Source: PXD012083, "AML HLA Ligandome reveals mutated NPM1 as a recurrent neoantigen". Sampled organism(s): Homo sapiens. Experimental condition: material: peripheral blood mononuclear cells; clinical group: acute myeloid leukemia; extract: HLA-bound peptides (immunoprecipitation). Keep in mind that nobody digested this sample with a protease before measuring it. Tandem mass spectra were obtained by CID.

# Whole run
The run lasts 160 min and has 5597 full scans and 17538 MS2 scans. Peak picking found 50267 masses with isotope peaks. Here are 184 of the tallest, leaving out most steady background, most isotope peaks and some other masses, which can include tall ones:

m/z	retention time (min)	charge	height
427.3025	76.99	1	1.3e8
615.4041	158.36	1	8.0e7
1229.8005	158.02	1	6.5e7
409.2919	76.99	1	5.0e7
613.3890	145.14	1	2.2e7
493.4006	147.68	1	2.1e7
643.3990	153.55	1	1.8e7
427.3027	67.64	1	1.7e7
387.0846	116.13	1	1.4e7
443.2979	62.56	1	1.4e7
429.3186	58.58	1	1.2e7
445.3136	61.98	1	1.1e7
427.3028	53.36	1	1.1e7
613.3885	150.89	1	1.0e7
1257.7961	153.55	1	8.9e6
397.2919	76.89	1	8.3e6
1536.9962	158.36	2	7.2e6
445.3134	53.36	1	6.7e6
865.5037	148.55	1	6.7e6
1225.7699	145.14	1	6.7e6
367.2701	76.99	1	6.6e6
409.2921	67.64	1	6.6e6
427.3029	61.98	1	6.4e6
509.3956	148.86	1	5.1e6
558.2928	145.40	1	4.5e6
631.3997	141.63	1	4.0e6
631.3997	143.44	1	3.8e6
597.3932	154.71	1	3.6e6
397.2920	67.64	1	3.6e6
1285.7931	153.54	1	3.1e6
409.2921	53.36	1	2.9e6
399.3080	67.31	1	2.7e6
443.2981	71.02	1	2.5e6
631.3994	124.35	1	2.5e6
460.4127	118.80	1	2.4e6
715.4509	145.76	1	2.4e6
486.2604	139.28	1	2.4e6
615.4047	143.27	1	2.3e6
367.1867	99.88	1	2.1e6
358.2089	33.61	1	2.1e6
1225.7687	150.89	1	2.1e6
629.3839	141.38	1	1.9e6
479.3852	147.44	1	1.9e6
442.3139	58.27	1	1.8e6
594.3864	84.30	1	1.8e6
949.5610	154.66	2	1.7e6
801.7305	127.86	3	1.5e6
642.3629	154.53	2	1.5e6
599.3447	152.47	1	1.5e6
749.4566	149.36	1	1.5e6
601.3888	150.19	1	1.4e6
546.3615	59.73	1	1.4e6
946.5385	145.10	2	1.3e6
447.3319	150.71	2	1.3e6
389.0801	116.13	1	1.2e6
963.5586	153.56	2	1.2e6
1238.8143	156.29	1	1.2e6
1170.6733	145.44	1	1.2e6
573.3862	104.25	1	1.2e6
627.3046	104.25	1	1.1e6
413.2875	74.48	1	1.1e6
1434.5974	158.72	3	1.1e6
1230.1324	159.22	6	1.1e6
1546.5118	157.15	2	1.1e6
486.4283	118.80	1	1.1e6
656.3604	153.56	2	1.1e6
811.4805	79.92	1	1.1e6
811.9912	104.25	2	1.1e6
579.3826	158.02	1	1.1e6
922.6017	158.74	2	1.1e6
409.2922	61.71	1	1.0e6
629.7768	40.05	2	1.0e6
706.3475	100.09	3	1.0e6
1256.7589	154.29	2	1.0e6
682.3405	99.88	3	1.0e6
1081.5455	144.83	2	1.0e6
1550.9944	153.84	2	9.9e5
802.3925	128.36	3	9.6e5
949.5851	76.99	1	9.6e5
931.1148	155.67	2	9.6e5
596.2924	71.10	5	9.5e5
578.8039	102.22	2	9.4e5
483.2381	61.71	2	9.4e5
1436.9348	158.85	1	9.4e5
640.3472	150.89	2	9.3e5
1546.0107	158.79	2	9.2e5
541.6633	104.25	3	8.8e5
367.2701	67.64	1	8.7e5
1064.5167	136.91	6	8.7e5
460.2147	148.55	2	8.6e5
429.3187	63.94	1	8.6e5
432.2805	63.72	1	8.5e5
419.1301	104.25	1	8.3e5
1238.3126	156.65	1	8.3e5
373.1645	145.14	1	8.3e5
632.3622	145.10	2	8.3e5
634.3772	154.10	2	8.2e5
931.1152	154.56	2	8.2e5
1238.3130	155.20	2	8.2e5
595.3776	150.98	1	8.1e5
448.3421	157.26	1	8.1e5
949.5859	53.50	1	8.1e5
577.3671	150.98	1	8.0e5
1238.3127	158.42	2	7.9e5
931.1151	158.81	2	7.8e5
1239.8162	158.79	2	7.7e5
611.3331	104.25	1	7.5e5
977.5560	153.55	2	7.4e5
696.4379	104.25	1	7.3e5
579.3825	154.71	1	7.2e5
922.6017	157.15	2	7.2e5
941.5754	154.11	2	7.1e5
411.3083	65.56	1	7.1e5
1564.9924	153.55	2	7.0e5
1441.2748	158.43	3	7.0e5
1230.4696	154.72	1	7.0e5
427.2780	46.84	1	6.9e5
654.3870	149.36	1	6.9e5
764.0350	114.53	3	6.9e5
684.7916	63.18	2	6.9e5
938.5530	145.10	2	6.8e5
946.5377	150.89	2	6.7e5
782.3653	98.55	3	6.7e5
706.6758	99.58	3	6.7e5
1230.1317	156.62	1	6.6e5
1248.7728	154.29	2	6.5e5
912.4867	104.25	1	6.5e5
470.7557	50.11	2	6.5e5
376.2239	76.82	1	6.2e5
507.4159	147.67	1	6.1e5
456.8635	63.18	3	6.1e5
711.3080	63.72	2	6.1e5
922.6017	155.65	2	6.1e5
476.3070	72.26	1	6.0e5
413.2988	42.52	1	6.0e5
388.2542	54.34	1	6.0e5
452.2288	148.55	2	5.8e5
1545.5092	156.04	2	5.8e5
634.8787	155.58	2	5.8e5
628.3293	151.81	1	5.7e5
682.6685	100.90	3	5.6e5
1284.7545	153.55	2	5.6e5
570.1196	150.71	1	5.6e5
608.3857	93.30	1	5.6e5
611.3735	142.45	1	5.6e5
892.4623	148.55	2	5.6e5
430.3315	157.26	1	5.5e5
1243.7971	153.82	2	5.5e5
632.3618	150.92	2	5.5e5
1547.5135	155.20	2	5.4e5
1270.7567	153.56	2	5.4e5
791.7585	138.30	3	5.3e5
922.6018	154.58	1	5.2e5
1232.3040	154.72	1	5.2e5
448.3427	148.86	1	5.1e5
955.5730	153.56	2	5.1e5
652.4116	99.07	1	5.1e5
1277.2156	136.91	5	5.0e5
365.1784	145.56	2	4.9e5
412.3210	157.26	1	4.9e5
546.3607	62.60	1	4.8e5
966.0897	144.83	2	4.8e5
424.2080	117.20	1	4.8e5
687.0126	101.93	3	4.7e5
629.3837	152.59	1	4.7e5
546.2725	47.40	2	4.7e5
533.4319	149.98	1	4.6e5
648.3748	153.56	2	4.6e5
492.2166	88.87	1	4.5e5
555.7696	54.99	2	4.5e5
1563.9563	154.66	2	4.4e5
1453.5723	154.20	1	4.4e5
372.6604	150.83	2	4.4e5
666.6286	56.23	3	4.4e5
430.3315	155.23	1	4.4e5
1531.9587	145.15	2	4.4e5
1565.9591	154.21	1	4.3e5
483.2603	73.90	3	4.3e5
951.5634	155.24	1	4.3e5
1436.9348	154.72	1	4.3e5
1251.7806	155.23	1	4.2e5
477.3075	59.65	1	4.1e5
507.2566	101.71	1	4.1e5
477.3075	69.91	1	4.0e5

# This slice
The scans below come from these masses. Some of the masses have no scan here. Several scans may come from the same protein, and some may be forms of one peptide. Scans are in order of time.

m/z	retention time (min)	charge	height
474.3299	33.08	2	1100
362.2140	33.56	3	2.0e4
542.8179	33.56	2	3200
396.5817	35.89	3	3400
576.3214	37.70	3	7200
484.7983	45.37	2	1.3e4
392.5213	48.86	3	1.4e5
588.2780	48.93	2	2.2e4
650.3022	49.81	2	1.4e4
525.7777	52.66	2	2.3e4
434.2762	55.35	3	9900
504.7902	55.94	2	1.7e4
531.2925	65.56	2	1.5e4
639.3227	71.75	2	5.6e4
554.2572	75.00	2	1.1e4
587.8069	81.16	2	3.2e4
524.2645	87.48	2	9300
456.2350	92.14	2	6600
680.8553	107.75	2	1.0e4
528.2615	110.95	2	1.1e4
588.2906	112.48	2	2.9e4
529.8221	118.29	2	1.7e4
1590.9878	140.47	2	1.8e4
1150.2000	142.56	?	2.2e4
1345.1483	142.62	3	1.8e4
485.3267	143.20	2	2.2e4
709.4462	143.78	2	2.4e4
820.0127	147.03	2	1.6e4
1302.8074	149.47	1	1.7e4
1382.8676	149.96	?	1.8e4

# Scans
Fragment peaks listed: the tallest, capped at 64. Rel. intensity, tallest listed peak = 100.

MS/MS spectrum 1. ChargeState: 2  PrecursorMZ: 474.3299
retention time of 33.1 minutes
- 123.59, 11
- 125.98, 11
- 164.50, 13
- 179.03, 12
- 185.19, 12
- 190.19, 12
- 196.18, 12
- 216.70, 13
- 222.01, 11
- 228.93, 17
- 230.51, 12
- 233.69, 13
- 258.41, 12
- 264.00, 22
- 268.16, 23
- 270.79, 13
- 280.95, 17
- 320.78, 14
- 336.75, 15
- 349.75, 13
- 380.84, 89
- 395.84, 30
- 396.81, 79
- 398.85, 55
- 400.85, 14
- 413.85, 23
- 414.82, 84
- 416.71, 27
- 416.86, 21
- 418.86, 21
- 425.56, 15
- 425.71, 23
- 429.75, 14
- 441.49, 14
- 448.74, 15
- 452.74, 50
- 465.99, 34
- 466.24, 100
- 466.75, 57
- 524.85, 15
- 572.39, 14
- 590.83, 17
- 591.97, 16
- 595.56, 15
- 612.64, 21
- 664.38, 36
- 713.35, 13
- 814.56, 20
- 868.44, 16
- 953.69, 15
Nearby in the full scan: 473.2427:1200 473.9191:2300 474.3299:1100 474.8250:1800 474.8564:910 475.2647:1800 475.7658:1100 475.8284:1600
Sequences that fit: no confident match

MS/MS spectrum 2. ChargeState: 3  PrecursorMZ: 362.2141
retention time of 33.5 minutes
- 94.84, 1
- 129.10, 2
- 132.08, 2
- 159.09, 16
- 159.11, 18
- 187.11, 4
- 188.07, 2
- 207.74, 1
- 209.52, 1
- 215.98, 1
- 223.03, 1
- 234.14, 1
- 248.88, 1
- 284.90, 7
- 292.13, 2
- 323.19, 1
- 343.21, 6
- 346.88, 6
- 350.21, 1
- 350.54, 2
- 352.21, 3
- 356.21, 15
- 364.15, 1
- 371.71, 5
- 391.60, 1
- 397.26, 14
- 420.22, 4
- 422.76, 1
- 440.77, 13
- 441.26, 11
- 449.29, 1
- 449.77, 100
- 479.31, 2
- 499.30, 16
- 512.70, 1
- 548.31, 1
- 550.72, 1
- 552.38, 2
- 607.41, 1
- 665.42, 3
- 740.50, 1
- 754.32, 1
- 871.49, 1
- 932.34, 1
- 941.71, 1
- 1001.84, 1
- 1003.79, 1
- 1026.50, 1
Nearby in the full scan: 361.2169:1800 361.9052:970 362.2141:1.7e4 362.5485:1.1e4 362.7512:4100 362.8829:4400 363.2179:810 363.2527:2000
Sequences that fit:
* SVRPPKKSW, probability 0.99
Source protein: Structural maintenance of chromosomes protein 4 (SMC4, Q9NTJ3)
Assigned peaks: y2 (292.13); y3 (420.22); y4 (548.31); y5++ (323.19); y6++ (371.71); y7++ (449.77); y8++ (499.30); b2 (187.11); b3 (343.21); b6 (665.42); b7++ (397.26); b8++ (440.77); y7-NH3++ (441.26); a2 (159.11); prec-H2O+++ (356.21); internal RPPK (479.31); imm. W (159.09)

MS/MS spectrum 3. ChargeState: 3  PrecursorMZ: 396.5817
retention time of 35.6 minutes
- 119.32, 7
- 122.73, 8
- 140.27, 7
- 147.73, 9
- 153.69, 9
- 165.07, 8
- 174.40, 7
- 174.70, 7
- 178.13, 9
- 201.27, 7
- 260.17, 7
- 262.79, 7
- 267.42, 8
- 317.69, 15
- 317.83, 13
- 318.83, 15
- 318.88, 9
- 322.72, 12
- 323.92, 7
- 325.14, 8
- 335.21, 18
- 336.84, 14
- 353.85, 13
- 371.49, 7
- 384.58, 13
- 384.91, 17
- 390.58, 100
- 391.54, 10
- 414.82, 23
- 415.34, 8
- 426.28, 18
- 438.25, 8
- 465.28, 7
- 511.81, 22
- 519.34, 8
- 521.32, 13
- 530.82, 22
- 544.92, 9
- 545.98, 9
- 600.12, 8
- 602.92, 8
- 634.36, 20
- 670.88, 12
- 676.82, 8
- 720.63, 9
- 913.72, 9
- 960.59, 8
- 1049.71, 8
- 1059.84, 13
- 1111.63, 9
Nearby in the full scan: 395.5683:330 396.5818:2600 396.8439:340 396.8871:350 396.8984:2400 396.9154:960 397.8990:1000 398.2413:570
Sequences that fit:
* GRLVKDMKIK, probability 0.90
Source protein: Small ribosomal subunit protein uS5 (RPS2, P15880)
Assigned peaks: y4 (519.34); y4++ (260.17); y5 (634.36); y5++ (317.69); b4 (426.28); b6++ (335.21); b9++ (521.32); prec-H2O+++ (390.58)

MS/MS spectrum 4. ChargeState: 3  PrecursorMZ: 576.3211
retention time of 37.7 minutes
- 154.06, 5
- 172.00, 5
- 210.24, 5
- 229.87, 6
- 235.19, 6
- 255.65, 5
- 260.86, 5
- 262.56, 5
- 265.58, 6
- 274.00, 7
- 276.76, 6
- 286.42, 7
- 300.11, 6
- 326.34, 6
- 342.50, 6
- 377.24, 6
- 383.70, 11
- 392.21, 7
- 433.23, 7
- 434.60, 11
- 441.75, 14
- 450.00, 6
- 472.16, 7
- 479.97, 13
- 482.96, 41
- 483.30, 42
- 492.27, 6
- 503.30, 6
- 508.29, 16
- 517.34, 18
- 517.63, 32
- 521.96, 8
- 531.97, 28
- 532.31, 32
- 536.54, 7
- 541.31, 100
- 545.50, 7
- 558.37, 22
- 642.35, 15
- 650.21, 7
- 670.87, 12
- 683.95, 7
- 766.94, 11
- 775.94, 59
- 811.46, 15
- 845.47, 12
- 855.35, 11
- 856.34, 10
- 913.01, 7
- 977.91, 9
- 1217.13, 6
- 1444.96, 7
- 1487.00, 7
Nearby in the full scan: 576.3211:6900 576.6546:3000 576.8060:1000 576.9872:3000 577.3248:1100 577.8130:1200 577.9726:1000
Sequences that fit:
* RKPESNAVTKTAGPIAS, probability 0.99
Source protein: Microtubule-associated protein 4 (MAP4, P27816)
Assigned peaks: y9 (845.47); y11++ (508.29); b7++ (392.21); b8++ (441.75); b9++ (492.27); b12++ (642.35); b13++ (670.87); b15++ (775.94); b16++ (811.46); b7-NH3++ (383.70); b8-NH3++ (433.23); b15-H2O++ (766.94)

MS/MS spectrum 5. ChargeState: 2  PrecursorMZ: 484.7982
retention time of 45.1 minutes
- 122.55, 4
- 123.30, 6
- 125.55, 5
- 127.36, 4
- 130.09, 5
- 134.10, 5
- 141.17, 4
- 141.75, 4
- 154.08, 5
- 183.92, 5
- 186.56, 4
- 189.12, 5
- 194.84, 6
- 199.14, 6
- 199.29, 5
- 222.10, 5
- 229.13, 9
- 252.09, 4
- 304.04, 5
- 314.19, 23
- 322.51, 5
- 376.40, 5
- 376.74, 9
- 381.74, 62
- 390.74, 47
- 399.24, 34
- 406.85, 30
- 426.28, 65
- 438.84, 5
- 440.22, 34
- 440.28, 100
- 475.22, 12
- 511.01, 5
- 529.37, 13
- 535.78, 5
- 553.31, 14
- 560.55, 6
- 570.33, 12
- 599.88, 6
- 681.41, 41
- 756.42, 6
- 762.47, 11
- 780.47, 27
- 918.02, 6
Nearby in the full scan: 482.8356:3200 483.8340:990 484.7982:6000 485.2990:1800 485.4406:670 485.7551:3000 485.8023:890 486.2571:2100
Sequences that fit:
* RPADIKVVA, probability 0.99
Source protein: Phospholipase B1, membrane-associated (PLB1, Q6P1J6)
Assigned peaks: y2 (189.12); y5 (529.37); b4 (440.22); b5 (553.31); b6 (681.41); b7 (780.47); b7++ (390.74); b8++ (440.28); y6-NH3++ (314.19); b7-H2O (762.47); b7-H2O++ (381.74); internal VV (199.14)

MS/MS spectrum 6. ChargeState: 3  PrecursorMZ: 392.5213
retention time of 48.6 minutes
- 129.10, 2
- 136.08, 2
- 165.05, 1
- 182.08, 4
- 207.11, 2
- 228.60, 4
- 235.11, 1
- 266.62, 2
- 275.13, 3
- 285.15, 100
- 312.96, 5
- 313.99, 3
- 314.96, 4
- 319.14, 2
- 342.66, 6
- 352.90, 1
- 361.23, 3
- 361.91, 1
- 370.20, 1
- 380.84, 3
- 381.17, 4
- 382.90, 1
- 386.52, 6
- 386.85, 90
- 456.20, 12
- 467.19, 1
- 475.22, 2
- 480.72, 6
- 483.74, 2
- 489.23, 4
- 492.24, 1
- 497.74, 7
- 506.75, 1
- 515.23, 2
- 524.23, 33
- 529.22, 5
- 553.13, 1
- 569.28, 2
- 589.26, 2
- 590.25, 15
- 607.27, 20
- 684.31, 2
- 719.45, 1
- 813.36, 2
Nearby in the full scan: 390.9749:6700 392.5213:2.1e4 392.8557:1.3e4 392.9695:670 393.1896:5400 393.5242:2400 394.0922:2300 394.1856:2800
Sequences that fit:
* KSFEDIHHY, probability 0.99
Source protein: GTPase KRas (KRAS, P01116)
Assigned peaks: y1 (182.08); y2 (319.14); y3 (456.20); y3++ (228.60); y4 (569.28); y4++ (285.15); y5 (684.31); y5++ (342.66); y6 (813.36); y7++ (480.72); y8++ (524.23); b4 (492.24); b5 (607.27); b8++ (497.74); y8-H2O++ (515.23); b4-NH3 (475.22); b5-H2O (589.26); b5-NH3 (590.25); b8-NH3++ (489.23); prec-H2O+++ (386.52); prec-NH3+++ (386.85); internal SF-CO (207.11); internal SF (235.11); internal HH (275.13); imm. Y (136.08)

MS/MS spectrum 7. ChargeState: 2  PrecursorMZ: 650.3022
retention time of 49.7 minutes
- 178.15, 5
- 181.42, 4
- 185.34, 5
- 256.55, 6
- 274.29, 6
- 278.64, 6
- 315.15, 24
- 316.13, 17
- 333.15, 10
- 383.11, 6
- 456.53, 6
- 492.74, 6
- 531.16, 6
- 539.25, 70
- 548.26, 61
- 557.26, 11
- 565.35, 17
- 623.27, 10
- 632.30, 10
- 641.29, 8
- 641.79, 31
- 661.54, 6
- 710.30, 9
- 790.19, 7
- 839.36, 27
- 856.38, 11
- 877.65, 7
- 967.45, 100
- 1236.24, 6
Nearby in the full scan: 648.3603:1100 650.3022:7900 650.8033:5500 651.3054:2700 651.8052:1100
Sequences that fit:
* RSYSESEKQW, probability 0.95
Source protein: CDKN2AIP N-terminal-like protein (CDKN2AIPNL, Q96HQ2)
Assigned peaks: y2 (333.15); b5 (623.27); b6 (710.30); b7 (839.36); b8 (967.45); b9++ (548.26); y2-H2O (315.15); y2-NH3 (316.13); b9-H2O++ (539.25); prec-H2O++ (641.29); prec-NH3++ (641.79)

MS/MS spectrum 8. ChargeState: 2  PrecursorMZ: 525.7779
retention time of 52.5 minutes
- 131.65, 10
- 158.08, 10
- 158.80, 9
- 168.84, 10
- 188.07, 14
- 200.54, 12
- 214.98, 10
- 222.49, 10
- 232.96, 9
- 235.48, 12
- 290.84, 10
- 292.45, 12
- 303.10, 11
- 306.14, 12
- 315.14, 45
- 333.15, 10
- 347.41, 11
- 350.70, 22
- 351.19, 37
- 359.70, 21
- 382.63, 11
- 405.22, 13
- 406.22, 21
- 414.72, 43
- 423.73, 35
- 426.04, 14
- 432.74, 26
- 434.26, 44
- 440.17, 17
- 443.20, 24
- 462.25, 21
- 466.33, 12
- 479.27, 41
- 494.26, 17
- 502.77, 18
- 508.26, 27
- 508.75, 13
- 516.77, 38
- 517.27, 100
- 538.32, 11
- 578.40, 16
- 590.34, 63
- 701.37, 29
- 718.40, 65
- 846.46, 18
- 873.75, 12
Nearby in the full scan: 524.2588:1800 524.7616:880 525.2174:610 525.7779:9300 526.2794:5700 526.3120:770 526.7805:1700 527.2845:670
Sequences that fit:
* RTFGKQQW, probability 0.80
Source protein: Eukaryotic translation initiation factor 3 subunit M (EIF3M, Q7L2H7), if the peptide is right
Assigned peaks: y2 (333.15); b3 (405.22); b4 (462.25); b5 (590.34); b6 (718.40); b6++ (359.70); b7 (846.46); b7++ (423.73); y2-H2O (315.14); y3-H2O (443.20); b6-NH3 (701.37); b6-H2O++ (350.70); b6-NH3++ (351.19); b7-H2O++ (414.72); prec-H2O++ (516.77); prec-NH3++ (517.27); internal TFG (306.14)

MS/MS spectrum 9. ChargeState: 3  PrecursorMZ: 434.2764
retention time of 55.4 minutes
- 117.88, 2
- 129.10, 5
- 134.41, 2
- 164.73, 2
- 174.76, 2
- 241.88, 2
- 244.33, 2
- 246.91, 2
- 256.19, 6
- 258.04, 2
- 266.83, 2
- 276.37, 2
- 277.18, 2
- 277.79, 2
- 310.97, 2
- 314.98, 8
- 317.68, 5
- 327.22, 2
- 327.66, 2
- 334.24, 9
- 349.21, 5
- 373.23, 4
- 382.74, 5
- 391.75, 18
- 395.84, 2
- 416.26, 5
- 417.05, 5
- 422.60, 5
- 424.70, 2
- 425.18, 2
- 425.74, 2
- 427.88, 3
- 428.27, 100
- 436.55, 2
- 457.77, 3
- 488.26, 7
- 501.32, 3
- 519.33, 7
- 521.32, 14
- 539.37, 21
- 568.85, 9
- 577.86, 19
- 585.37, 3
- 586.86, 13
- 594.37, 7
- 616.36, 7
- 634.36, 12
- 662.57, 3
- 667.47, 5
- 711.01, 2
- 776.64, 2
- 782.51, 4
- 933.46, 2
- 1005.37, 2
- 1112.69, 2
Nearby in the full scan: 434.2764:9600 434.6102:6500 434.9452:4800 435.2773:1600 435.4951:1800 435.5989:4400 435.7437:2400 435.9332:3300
Against scan 3, the neutral mass is about 113.08 Da heavier. Recurring here: that scan's y4, y5 and y5++. Shifted by that mass, divided by the ion's charge: that scan's b4 to 539.37 (b5 here), b6++ to 391.75 (b7++ here), b9++ to 577.86 (b10++ here).
Sequences that fit:
* LGRLVKDMKIK, probability 0.98
Source protein: Small ribosomal subunit protein uS5 (RPS2, P15880)
Assigned peaks: y4 (519.33); y5 (634.36); y5++ (317.68); y10++ (594.37); b3 (327.22); b5 (539.37); b6 (667.47); b6++ (334.24); b7++ (391.75); b9++ (521.32); b10++ (577.86); y1-H2O (129.10); y4-H2O (501.32); y5-H2O (616.36); y9-H2O (1112.69); y10-H2O++ (585.37); b7-H2O++ (382.74); b10-H2O++ (568.85); prec-H2O+++ (428.27); internal MKI (373.23); internal DMKI (488.26)

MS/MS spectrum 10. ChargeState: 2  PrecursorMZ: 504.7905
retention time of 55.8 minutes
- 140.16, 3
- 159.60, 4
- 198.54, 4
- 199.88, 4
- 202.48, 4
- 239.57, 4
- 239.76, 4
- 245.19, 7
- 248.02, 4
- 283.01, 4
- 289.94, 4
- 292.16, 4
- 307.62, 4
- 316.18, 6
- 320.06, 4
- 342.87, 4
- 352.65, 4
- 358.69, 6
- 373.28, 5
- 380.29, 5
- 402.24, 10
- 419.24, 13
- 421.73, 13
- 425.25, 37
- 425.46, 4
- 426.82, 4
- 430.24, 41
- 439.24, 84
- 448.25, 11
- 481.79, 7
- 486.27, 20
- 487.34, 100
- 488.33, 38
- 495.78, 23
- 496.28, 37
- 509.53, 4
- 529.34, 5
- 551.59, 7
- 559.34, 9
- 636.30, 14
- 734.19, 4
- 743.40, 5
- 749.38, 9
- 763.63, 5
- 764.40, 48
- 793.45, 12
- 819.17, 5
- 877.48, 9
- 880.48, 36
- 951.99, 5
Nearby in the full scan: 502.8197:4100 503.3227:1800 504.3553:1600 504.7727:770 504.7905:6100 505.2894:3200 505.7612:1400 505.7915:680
Sequences that fit:
* KSYAGEKIL, probability 0.99
Source protein: Structural maintenance of chromosomes protein 4 (SMC4, Q9NTJ3)
Assigned peaks: y2 (245.19); y3 (373.28); y5 (559.34); y7 (793.45); y8 (880.48); b6 (636.30); b7 (764.40); b8 (877.48); b8++ (439.24); b8-H2O++ (430.24); prec-H2O++ (495.78); prec-NH3++ (496.28)

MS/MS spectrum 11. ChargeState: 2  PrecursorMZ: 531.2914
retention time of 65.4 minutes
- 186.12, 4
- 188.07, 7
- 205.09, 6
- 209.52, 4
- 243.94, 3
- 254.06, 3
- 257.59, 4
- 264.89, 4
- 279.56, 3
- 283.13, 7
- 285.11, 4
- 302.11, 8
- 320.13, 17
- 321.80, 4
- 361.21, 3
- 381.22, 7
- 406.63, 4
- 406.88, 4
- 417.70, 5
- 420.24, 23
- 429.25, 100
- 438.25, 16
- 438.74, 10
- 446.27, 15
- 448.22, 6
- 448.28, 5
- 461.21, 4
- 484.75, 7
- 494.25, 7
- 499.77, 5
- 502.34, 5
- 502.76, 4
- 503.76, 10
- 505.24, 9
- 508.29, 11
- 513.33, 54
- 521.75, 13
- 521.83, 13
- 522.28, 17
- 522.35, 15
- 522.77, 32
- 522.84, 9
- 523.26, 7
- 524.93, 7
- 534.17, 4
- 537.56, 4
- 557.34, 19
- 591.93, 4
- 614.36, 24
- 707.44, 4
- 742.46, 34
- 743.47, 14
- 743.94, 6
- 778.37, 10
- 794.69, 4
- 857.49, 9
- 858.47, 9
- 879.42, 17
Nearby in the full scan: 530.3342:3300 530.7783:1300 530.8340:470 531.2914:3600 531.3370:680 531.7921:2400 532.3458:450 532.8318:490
Sequences that fit:
* RVTSLGKDW, probability 0.99
Source protein: Cysteine-rich protein 1 (CRIP1, P50238)
Assigned peaks: y1 (205.09); y2 (320.13); y3 (448.22); y4 (505.24); b5 (557.34); b6 (614.36); b7 (742.46); b8 (857.49); b8++ (429.25); y2-H2O (302.11); b8-H2O++ (420.24); prec-H2O++ (522.28); prec-NH3++ (522.77)

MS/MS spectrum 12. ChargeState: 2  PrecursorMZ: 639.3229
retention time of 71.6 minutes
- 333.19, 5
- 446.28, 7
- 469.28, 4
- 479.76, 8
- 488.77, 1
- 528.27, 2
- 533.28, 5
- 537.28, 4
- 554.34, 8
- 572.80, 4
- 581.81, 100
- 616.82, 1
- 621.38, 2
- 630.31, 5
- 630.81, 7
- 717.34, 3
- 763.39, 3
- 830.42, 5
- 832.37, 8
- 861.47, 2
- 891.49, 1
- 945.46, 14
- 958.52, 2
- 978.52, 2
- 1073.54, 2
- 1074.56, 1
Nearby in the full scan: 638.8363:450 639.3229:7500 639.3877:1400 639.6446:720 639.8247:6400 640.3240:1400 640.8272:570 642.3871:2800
Sequences that fit:
* DPSSKSTEIKW, probability 0.99
Source protein: Protein SET (SET, Q01105)
Assigned peaks: y2 (333.19); y3 (446.28); y6 (763.39); y7 (891.49); y8 (978.52); y9++ (533.28); y10++ (581.81); b8 (832.37); b9 (945.46); b10 (1073.54); b10++ (537.28); y10-H2O++ (572.80); b10-H2O++ (528.27); prec-H2O++ (630.31); prec-NH3++ (630.81)

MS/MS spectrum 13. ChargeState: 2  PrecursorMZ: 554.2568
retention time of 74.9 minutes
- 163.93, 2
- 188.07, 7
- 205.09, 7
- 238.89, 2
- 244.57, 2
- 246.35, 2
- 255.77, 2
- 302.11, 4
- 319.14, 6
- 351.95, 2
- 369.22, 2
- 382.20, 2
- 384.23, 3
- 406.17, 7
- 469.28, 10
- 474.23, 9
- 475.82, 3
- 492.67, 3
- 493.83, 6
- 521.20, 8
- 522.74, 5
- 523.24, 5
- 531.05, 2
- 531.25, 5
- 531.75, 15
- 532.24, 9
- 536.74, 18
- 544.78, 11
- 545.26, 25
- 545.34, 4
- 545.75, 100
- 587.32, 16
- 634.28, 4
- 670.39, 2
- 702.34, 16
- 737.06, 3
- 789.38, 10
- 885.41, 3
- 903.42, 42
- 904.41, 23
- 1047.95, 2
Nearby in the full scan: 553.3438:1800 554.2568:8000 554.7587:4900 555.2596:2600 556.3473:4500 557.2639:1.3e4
Sequences that fit:
* RSTELDSNW, probability 0.99
Source protein: ADP-ribosylation factor GTPase-activating protein 2 (ARFGAP2, Q8N6H7) (or a close relative)
Assigned peaks: y1 (205.09); y2 (319.14); y3 (406.17); y4 (521.20); y5 (634.28); b4 (474.23); b5 (587.32); b6 (702.34); b7 (789.38); b8 (903.42); y2-NH3 (302.11); b8-H2O (885.41); prec-H2O++ (545.26); prec-NH3++ (545.75)

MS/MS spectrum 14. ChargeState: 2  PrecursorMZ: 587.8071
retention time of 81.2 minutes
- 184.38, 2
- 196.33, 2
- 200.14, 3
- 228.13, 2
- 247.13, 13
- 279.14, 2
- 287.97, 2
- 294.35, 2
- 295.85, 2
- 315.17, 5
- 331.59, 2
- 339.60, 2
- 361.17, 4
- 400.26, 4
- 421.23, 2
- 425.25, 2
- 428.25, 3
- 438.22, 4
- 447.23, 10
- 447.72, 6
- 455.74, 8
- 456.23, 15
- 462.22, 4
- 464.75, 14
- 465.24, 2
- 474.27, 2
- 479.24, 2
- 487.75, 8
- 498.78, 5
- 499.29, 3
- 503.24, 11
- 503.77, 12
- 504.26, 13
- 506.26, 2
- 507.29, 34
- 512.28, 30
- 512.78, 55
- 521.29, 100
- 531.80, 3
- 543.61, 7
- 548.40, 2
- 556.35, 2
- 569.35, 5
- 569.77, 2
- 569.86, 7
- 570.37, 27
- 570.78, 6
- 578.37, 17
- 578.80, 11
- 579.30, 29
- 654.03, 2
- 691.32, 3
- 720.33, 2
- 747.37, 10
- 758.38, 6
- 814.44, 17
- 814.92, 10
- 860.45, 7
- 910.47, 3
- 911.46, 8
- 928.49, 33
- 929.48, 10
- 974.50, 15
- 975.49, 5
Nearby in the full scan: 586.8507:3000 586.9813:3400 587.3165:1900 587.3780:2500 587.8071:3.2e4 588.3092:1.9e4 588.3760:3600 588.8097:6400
Sequences that fit:
* SLNLRETNLD, probability 0.99
Source protein: Vimentin (VIM, P08670)
Assigned peaks: y2 (247.13); y3 (361.17); y4 (462.22); y6 (747.37); y7 (860.45); y8 (974.50); y8++ (487.75); b3 (315.17); b4 (428.25); b7 (814.44); b8 (928.49); b8++ (464.75); b9++ (521.29); y8-NH3++ (479.24); b8-H2O (910.47); b8-NH3 (911.46); b8-H2O++ (455.74); b8-NH3++ (456.23); b9-H2O++ (512.28); b9-NH3++ (512.78); a4 (400.26); prec-H2O++ (578.80); prec-NH3++ (579.30); internal LN (228.13)

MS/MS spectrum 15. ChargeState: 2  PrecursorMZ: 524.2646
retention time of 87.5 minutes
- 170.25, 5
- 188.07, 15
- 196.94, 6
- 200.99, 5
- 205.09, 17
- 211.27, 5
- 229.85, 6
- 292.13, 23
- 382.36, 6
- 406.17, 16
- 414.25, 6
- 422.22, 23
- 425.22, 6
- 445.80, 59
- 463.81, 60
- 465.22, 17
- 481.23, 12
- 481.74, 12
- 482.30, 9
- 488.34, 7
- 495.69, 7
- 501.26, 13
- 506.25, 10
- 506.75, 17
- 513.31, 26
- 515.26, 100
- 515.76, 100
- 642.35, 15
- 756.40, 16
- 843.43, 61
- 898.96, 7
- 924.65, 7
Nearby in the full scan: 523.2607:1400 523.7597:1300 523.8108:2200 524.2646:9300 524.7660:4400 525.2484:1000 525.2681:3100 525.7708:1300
Sequences that fit:
* RGISVENSW, probability 0.99
Source protein: PX domain-containing protein kinase-like protein (PXK, Q7Z7A4)
Assigned peaks: y1 (205.09); y2 (292.13); y3 (406.17); b5 (513.31); b6 (642.35); b7 (756.40); b8 (843.43); b8++ (422.22); prec-H2O++ (515.26); prec-NH3++ (515.76)

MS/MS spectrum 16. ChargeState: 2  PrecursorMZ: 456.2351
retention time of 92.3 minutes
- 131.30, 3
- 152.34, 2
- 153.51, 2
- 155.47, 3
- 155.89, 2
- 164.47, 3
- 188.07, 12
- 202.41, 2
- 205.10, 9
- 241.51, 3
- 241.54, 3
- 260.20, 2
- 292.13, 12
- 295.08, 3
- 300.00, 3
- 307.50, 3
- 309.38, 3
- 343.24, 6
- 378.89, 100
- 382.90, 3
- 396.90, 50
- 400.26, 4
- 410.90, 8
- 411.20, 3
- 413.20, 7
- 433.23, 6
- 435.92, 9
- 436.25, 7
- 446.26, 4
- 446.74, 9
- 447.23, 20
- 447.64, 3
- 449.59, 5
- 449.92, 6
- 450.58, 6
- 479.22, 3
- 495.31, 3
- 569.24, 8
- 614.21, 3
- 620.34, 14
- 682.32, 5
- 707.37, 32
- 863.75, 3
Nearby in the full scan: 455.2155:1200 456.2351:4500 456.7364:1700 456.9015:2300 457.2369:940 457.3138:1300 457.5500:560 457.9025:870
Sequences that fit:
* KTLGGYSW, probability 0.99
Source protein: Transmembrane protein 161A (TMEM161A, Q9NX61)
Assigned peaks: y1 (205.10); y2 (292.13); y5 (569.24); y6 (682.32); b3 (343.24); b4 (400.26); b6 (620.34); b7 (707.37); prec-H2O++ (447.23)

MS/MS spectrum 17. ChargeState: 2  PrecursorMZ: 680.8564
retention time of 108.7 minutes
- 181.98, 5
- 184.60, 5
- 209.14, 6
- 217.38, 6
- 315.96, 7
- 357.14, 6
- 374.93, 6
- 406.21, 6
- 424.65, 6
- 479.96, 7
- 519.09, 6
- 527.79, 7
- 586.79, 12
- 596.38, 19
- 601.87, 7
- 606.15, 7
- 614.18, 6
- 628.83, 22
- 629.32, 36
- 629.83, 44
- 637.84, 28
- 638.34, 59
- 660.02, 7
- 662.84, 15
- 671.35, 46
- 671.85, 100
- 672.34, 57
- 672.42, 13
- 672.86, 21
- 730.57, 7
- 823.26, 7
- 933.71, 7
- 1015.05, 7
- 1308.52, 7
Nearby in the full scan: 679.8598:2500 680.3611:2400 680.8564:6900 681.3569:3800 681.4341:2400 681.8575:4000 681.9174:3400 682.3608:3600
Sequences that fit: unassigned

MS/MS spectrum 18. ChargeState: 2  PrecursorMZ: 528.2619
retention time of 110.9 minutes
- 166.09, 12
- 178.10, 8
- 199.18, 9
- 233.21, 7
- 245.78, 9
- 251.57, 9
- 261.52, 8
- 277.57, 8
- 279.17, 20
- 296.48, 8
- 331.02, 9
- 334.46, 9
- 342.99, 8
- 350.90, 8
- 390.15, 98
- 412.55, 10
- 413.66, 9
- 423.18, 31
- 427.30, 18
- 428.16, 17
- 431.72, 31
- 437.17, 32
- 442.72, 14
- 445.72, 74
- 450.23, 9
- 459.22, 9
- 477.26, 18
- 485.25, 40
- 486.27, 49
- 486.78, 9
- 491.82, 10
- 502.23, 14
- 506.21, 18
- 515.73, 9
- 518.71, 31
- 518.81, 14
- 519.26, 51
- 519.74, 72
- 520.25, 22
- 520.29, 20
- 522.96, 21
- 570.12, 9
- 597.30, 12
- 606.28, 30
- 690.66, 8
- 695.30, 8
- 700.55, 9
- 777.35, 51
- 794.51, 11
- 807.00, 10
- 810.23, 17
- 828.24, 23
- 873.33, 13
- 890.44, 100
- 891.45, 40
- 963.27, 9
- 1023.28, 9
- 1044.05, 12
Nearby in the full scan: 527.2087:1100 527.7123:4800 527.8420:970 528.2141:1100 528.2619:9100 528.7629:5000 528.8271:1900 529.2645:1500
Sequences that fit:
* KSQDFGNLF, probability 0.98
Source protein: DNA topoisomerase 2-beta (TOP2B, Q02880)
Assigned peaks: y2 (279.17); y4 (450.23); y5 (597.30); b4 (459.22); b5 (606.28); b7 (777.35); b8 (890.44); b8++ (445.72); y6-NH3 (695.30); prec-H2O++ (519.26); prec-NH3++ (519.74)

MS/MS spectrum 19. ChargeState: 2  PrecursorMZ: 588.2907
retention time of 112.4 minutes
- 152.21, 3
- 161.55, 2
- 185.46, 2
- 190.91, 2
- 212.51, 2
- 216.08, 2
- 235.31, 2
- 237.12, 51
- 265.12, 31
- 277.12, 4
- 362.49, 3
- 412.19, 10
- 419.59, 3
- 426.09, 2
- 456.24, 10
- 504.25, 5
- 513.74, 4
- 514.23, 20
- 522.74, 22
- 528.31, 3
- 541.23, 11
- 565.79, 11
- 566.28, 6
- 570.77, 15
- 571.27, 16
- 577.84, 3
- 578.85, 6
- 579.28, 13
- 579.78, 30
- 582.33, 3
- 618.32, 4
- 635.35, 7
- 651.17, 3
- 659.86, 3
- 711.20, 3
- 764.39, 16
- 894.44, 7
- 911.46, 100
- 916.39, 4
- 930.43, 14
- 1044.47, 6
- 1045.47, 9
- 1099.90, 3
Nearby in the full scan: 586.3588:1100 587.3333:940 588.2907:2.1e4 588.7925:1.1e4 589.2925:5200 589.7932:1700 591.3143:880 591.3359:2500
Sequences that fit:
* TYFEKNFNL, probability 0.99
Source protein: Dedicator of cytokinesis protein 8 (DOCK8, Q8NF50)
Assigned peaks: y5 (635.35); y6 (764.39); y7 (911.46); y7++ (456.24); b2 (265.12); b3 (412.19); b4 (541.23); b7 (930.43); b8 (1044.47); b8++ (522.74); y5-NH3 (618.32); y7-NH3 (894.44); b8-H2O++ (513.74); b8-NH3++ (514.23); a2 (237.12); prec-H2O++ (579.28); prec-NH3++ (579.78); internal FE (277.12)

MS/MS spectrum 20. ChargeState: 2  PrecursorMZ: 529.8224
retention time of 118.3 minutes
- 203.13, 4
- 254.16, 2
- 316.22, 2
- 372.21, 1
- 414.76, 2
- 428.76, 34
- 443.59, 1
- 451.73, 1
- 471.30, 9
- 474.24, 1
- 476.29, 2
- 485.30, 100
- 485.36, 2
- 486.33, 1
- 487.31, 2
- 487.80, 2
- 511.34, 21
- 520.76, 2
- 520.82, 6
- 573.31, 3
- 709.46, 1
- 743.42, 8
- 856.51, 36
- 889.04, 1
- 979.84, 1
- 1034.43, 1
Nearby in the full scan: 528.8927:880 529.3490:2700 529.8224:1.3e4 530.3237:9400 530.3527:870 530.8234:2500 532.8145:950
Sequences that fit:
* RPYGVGLLIA, probability 0.99
Source protein: Proteasome subunit alpha type-1 (PSMA1, P25786)
Assigned peaks: y3 (316.22); y5 (486.33); b2 (254.16); b4 (474.24); b5 (573.31); b7 (743.42); b7++ (372.21); b8 (856.51); b8++ (428.76); b9++ (485.30); b9-H2O++ (476.29); prec-H2O++ (520.82)

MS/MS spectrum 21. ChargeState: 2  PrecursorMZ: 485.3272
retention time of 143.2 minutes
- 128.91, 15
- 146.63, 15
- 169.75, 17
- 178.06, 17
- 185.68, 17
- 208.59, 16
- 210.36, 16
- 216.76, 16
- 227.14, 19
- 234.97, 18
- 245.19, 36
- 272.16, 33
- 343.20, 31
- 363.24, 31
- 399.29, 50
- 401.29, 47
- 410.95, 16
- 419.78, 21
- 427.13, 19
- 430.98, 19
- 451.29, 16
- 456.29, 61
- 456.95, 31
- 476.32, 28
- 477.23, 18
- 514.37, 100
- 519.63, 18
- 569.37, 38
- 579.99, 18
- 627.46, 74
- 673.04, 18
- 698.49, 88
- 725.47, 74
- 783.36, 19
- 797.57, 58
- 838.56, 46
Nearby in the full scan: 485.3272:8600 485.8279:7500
Sequences that fit:
* TAVALLRLL, probability 0.99
Source protein: Malectin (MLEC, Q14165)
Assigned peaks: y2 (245.19); y3 (401.29); y4 (514.37); y5 (627.46); y6 (698.49); y7 (797.57); y7++ (399.29); b3 (272.16); b4 (343.20); b5 (456.29); b6 (569.37); b7 (725.47); b7++ (363.24); b8 (838.56); b8++ (419.78); prec-H2O++ (476.32)

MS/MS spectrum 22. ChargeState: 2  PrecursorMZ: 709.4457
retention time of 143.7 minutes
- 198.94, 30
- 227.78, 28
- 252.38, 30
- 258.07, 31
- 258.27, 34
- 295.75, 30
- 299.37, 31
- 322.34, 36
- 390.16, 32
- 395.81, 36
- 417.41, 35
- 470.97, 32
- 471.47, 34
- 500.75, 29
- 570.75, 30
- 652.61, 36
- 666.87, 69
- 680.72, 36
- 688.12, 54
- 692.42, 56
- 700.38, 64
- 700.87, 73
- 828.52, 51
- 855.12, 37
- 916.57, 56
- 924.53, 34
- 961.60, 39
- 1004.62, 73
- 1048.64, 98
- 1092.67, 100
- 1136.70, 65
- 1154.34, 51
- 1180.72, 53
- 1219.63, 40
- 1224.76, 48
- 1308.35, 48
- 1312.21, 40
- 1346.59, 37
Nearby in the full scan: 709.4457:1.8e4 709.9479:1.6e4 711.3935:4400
Sequences that fit: no confident match

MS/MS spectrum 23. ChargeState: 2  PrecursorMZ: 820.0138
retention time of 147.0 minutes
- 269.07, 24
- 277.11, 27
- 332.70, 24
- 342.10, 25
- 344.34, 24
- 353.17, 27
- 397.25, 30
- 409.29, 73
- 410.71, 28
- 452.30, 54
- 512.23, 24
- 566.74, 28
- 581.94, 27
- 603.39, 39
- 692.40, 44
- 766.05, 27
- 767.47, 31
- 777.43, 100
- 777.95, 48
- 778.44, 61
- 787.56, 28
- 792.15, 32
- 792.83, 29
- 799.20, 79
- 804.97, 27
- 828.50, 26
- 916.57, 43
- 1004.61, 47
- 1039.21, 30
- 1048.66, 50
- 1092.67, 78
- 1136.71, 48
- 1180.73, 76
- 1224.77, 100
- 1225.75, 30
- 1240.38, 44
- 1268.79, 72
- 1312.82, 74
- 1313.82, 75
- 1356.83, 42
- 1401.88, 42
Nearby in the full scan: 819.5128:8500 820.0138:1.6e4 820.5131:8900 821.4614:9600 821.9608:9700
Sequences that fit: no peptide assigned

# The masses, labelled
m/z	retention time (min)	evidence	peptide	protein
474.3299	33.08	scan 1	unlabelled	-
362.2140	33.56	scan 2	SVRPPKKSW	SMC4
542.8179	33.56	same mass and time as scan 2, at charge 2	SVRPPKKSW	SMC4
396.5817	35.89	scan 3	GRLVKDMKIK	RPS2
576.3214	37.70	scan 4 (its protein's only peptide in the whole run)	RKPESNAVTKTAGPIAS	MAP4 (rests on one peptide)
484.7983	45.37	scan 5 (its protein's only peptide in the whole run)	RPADIKVVA	PLB1 (rests on one peptide)
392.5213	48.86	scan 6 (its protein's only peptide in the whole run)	KSFEDIHHY	KRAS (rests on one peptide)
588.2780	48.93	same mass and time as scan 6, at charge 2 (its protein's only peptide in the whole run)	KSFEDIHHY	KRAS (rests on one peptide)
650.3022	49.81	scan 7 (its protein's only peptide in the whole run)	RSYSESEKQW	CDKN2AIPNL (rests on one peptide)
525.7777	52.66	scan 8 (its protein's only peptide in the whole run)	RTFGKQQW (uncertain)	EIF3M, if the peptide is right (rests on one peptide)
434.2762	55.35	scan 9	LGRLVKDMKIK	RPS2
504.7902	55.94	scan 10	KSYAGEKIL	SMC4
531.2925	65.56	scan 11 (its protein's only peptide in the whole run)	RVTSLGKDW	CRIP1 (rests on one peptide)
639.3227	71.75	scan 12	DPSSKSTEIKW	SET
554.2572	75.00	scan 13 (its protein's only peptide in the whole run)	RSTELDSNW	ARFGAP2 (or a close relative) (rests on one peptide)
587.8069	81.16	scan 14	SLNLRETNLD	VIM
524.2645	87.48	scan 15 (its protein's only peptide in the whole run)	RGISVENSW	PXK (rests on one peptide)
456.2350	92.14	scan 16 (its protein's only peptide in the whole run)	KTLGGYSW	TMEM161A (rests on one peptide)
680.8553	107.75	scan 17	unlabelled	-
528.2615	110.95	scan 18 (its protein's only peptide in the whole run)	KSQDFGNLF	TOP2B (rests on one peptide)
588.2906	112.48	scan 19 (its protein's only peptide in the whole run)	TYFEKNFNL	DOCK8 (rests on one peptide)
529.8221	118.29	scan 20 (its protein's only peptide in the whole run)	RPYGVGLLIA	PSMA1 (rests on one peptide)
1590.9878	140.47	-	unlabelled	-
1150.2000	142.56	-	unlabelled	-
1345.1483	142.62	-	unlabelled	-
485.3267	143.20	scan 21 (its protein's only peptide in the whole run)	TAVALLRLL	MLEC (rests on one peptide)
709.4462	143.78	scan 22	unlabelled	-
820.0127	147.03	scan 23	unlabelled	-
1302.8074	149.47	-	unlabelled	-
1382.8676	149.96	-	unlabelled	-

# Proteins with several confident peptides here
- Scans 2 and 10: 2 peptides of Structural maintenance of chromosomes protein 4 (SMC4, Q9NTJ3). These scans cover residues 93-101 and 1177-1185 of its 1288 residues.
- Scans 3 and 9: 2 peptides of Small ribosomal subunit protein uS5 (RPS2, P15880). These scans cover residues 66-76 of its 293 residues.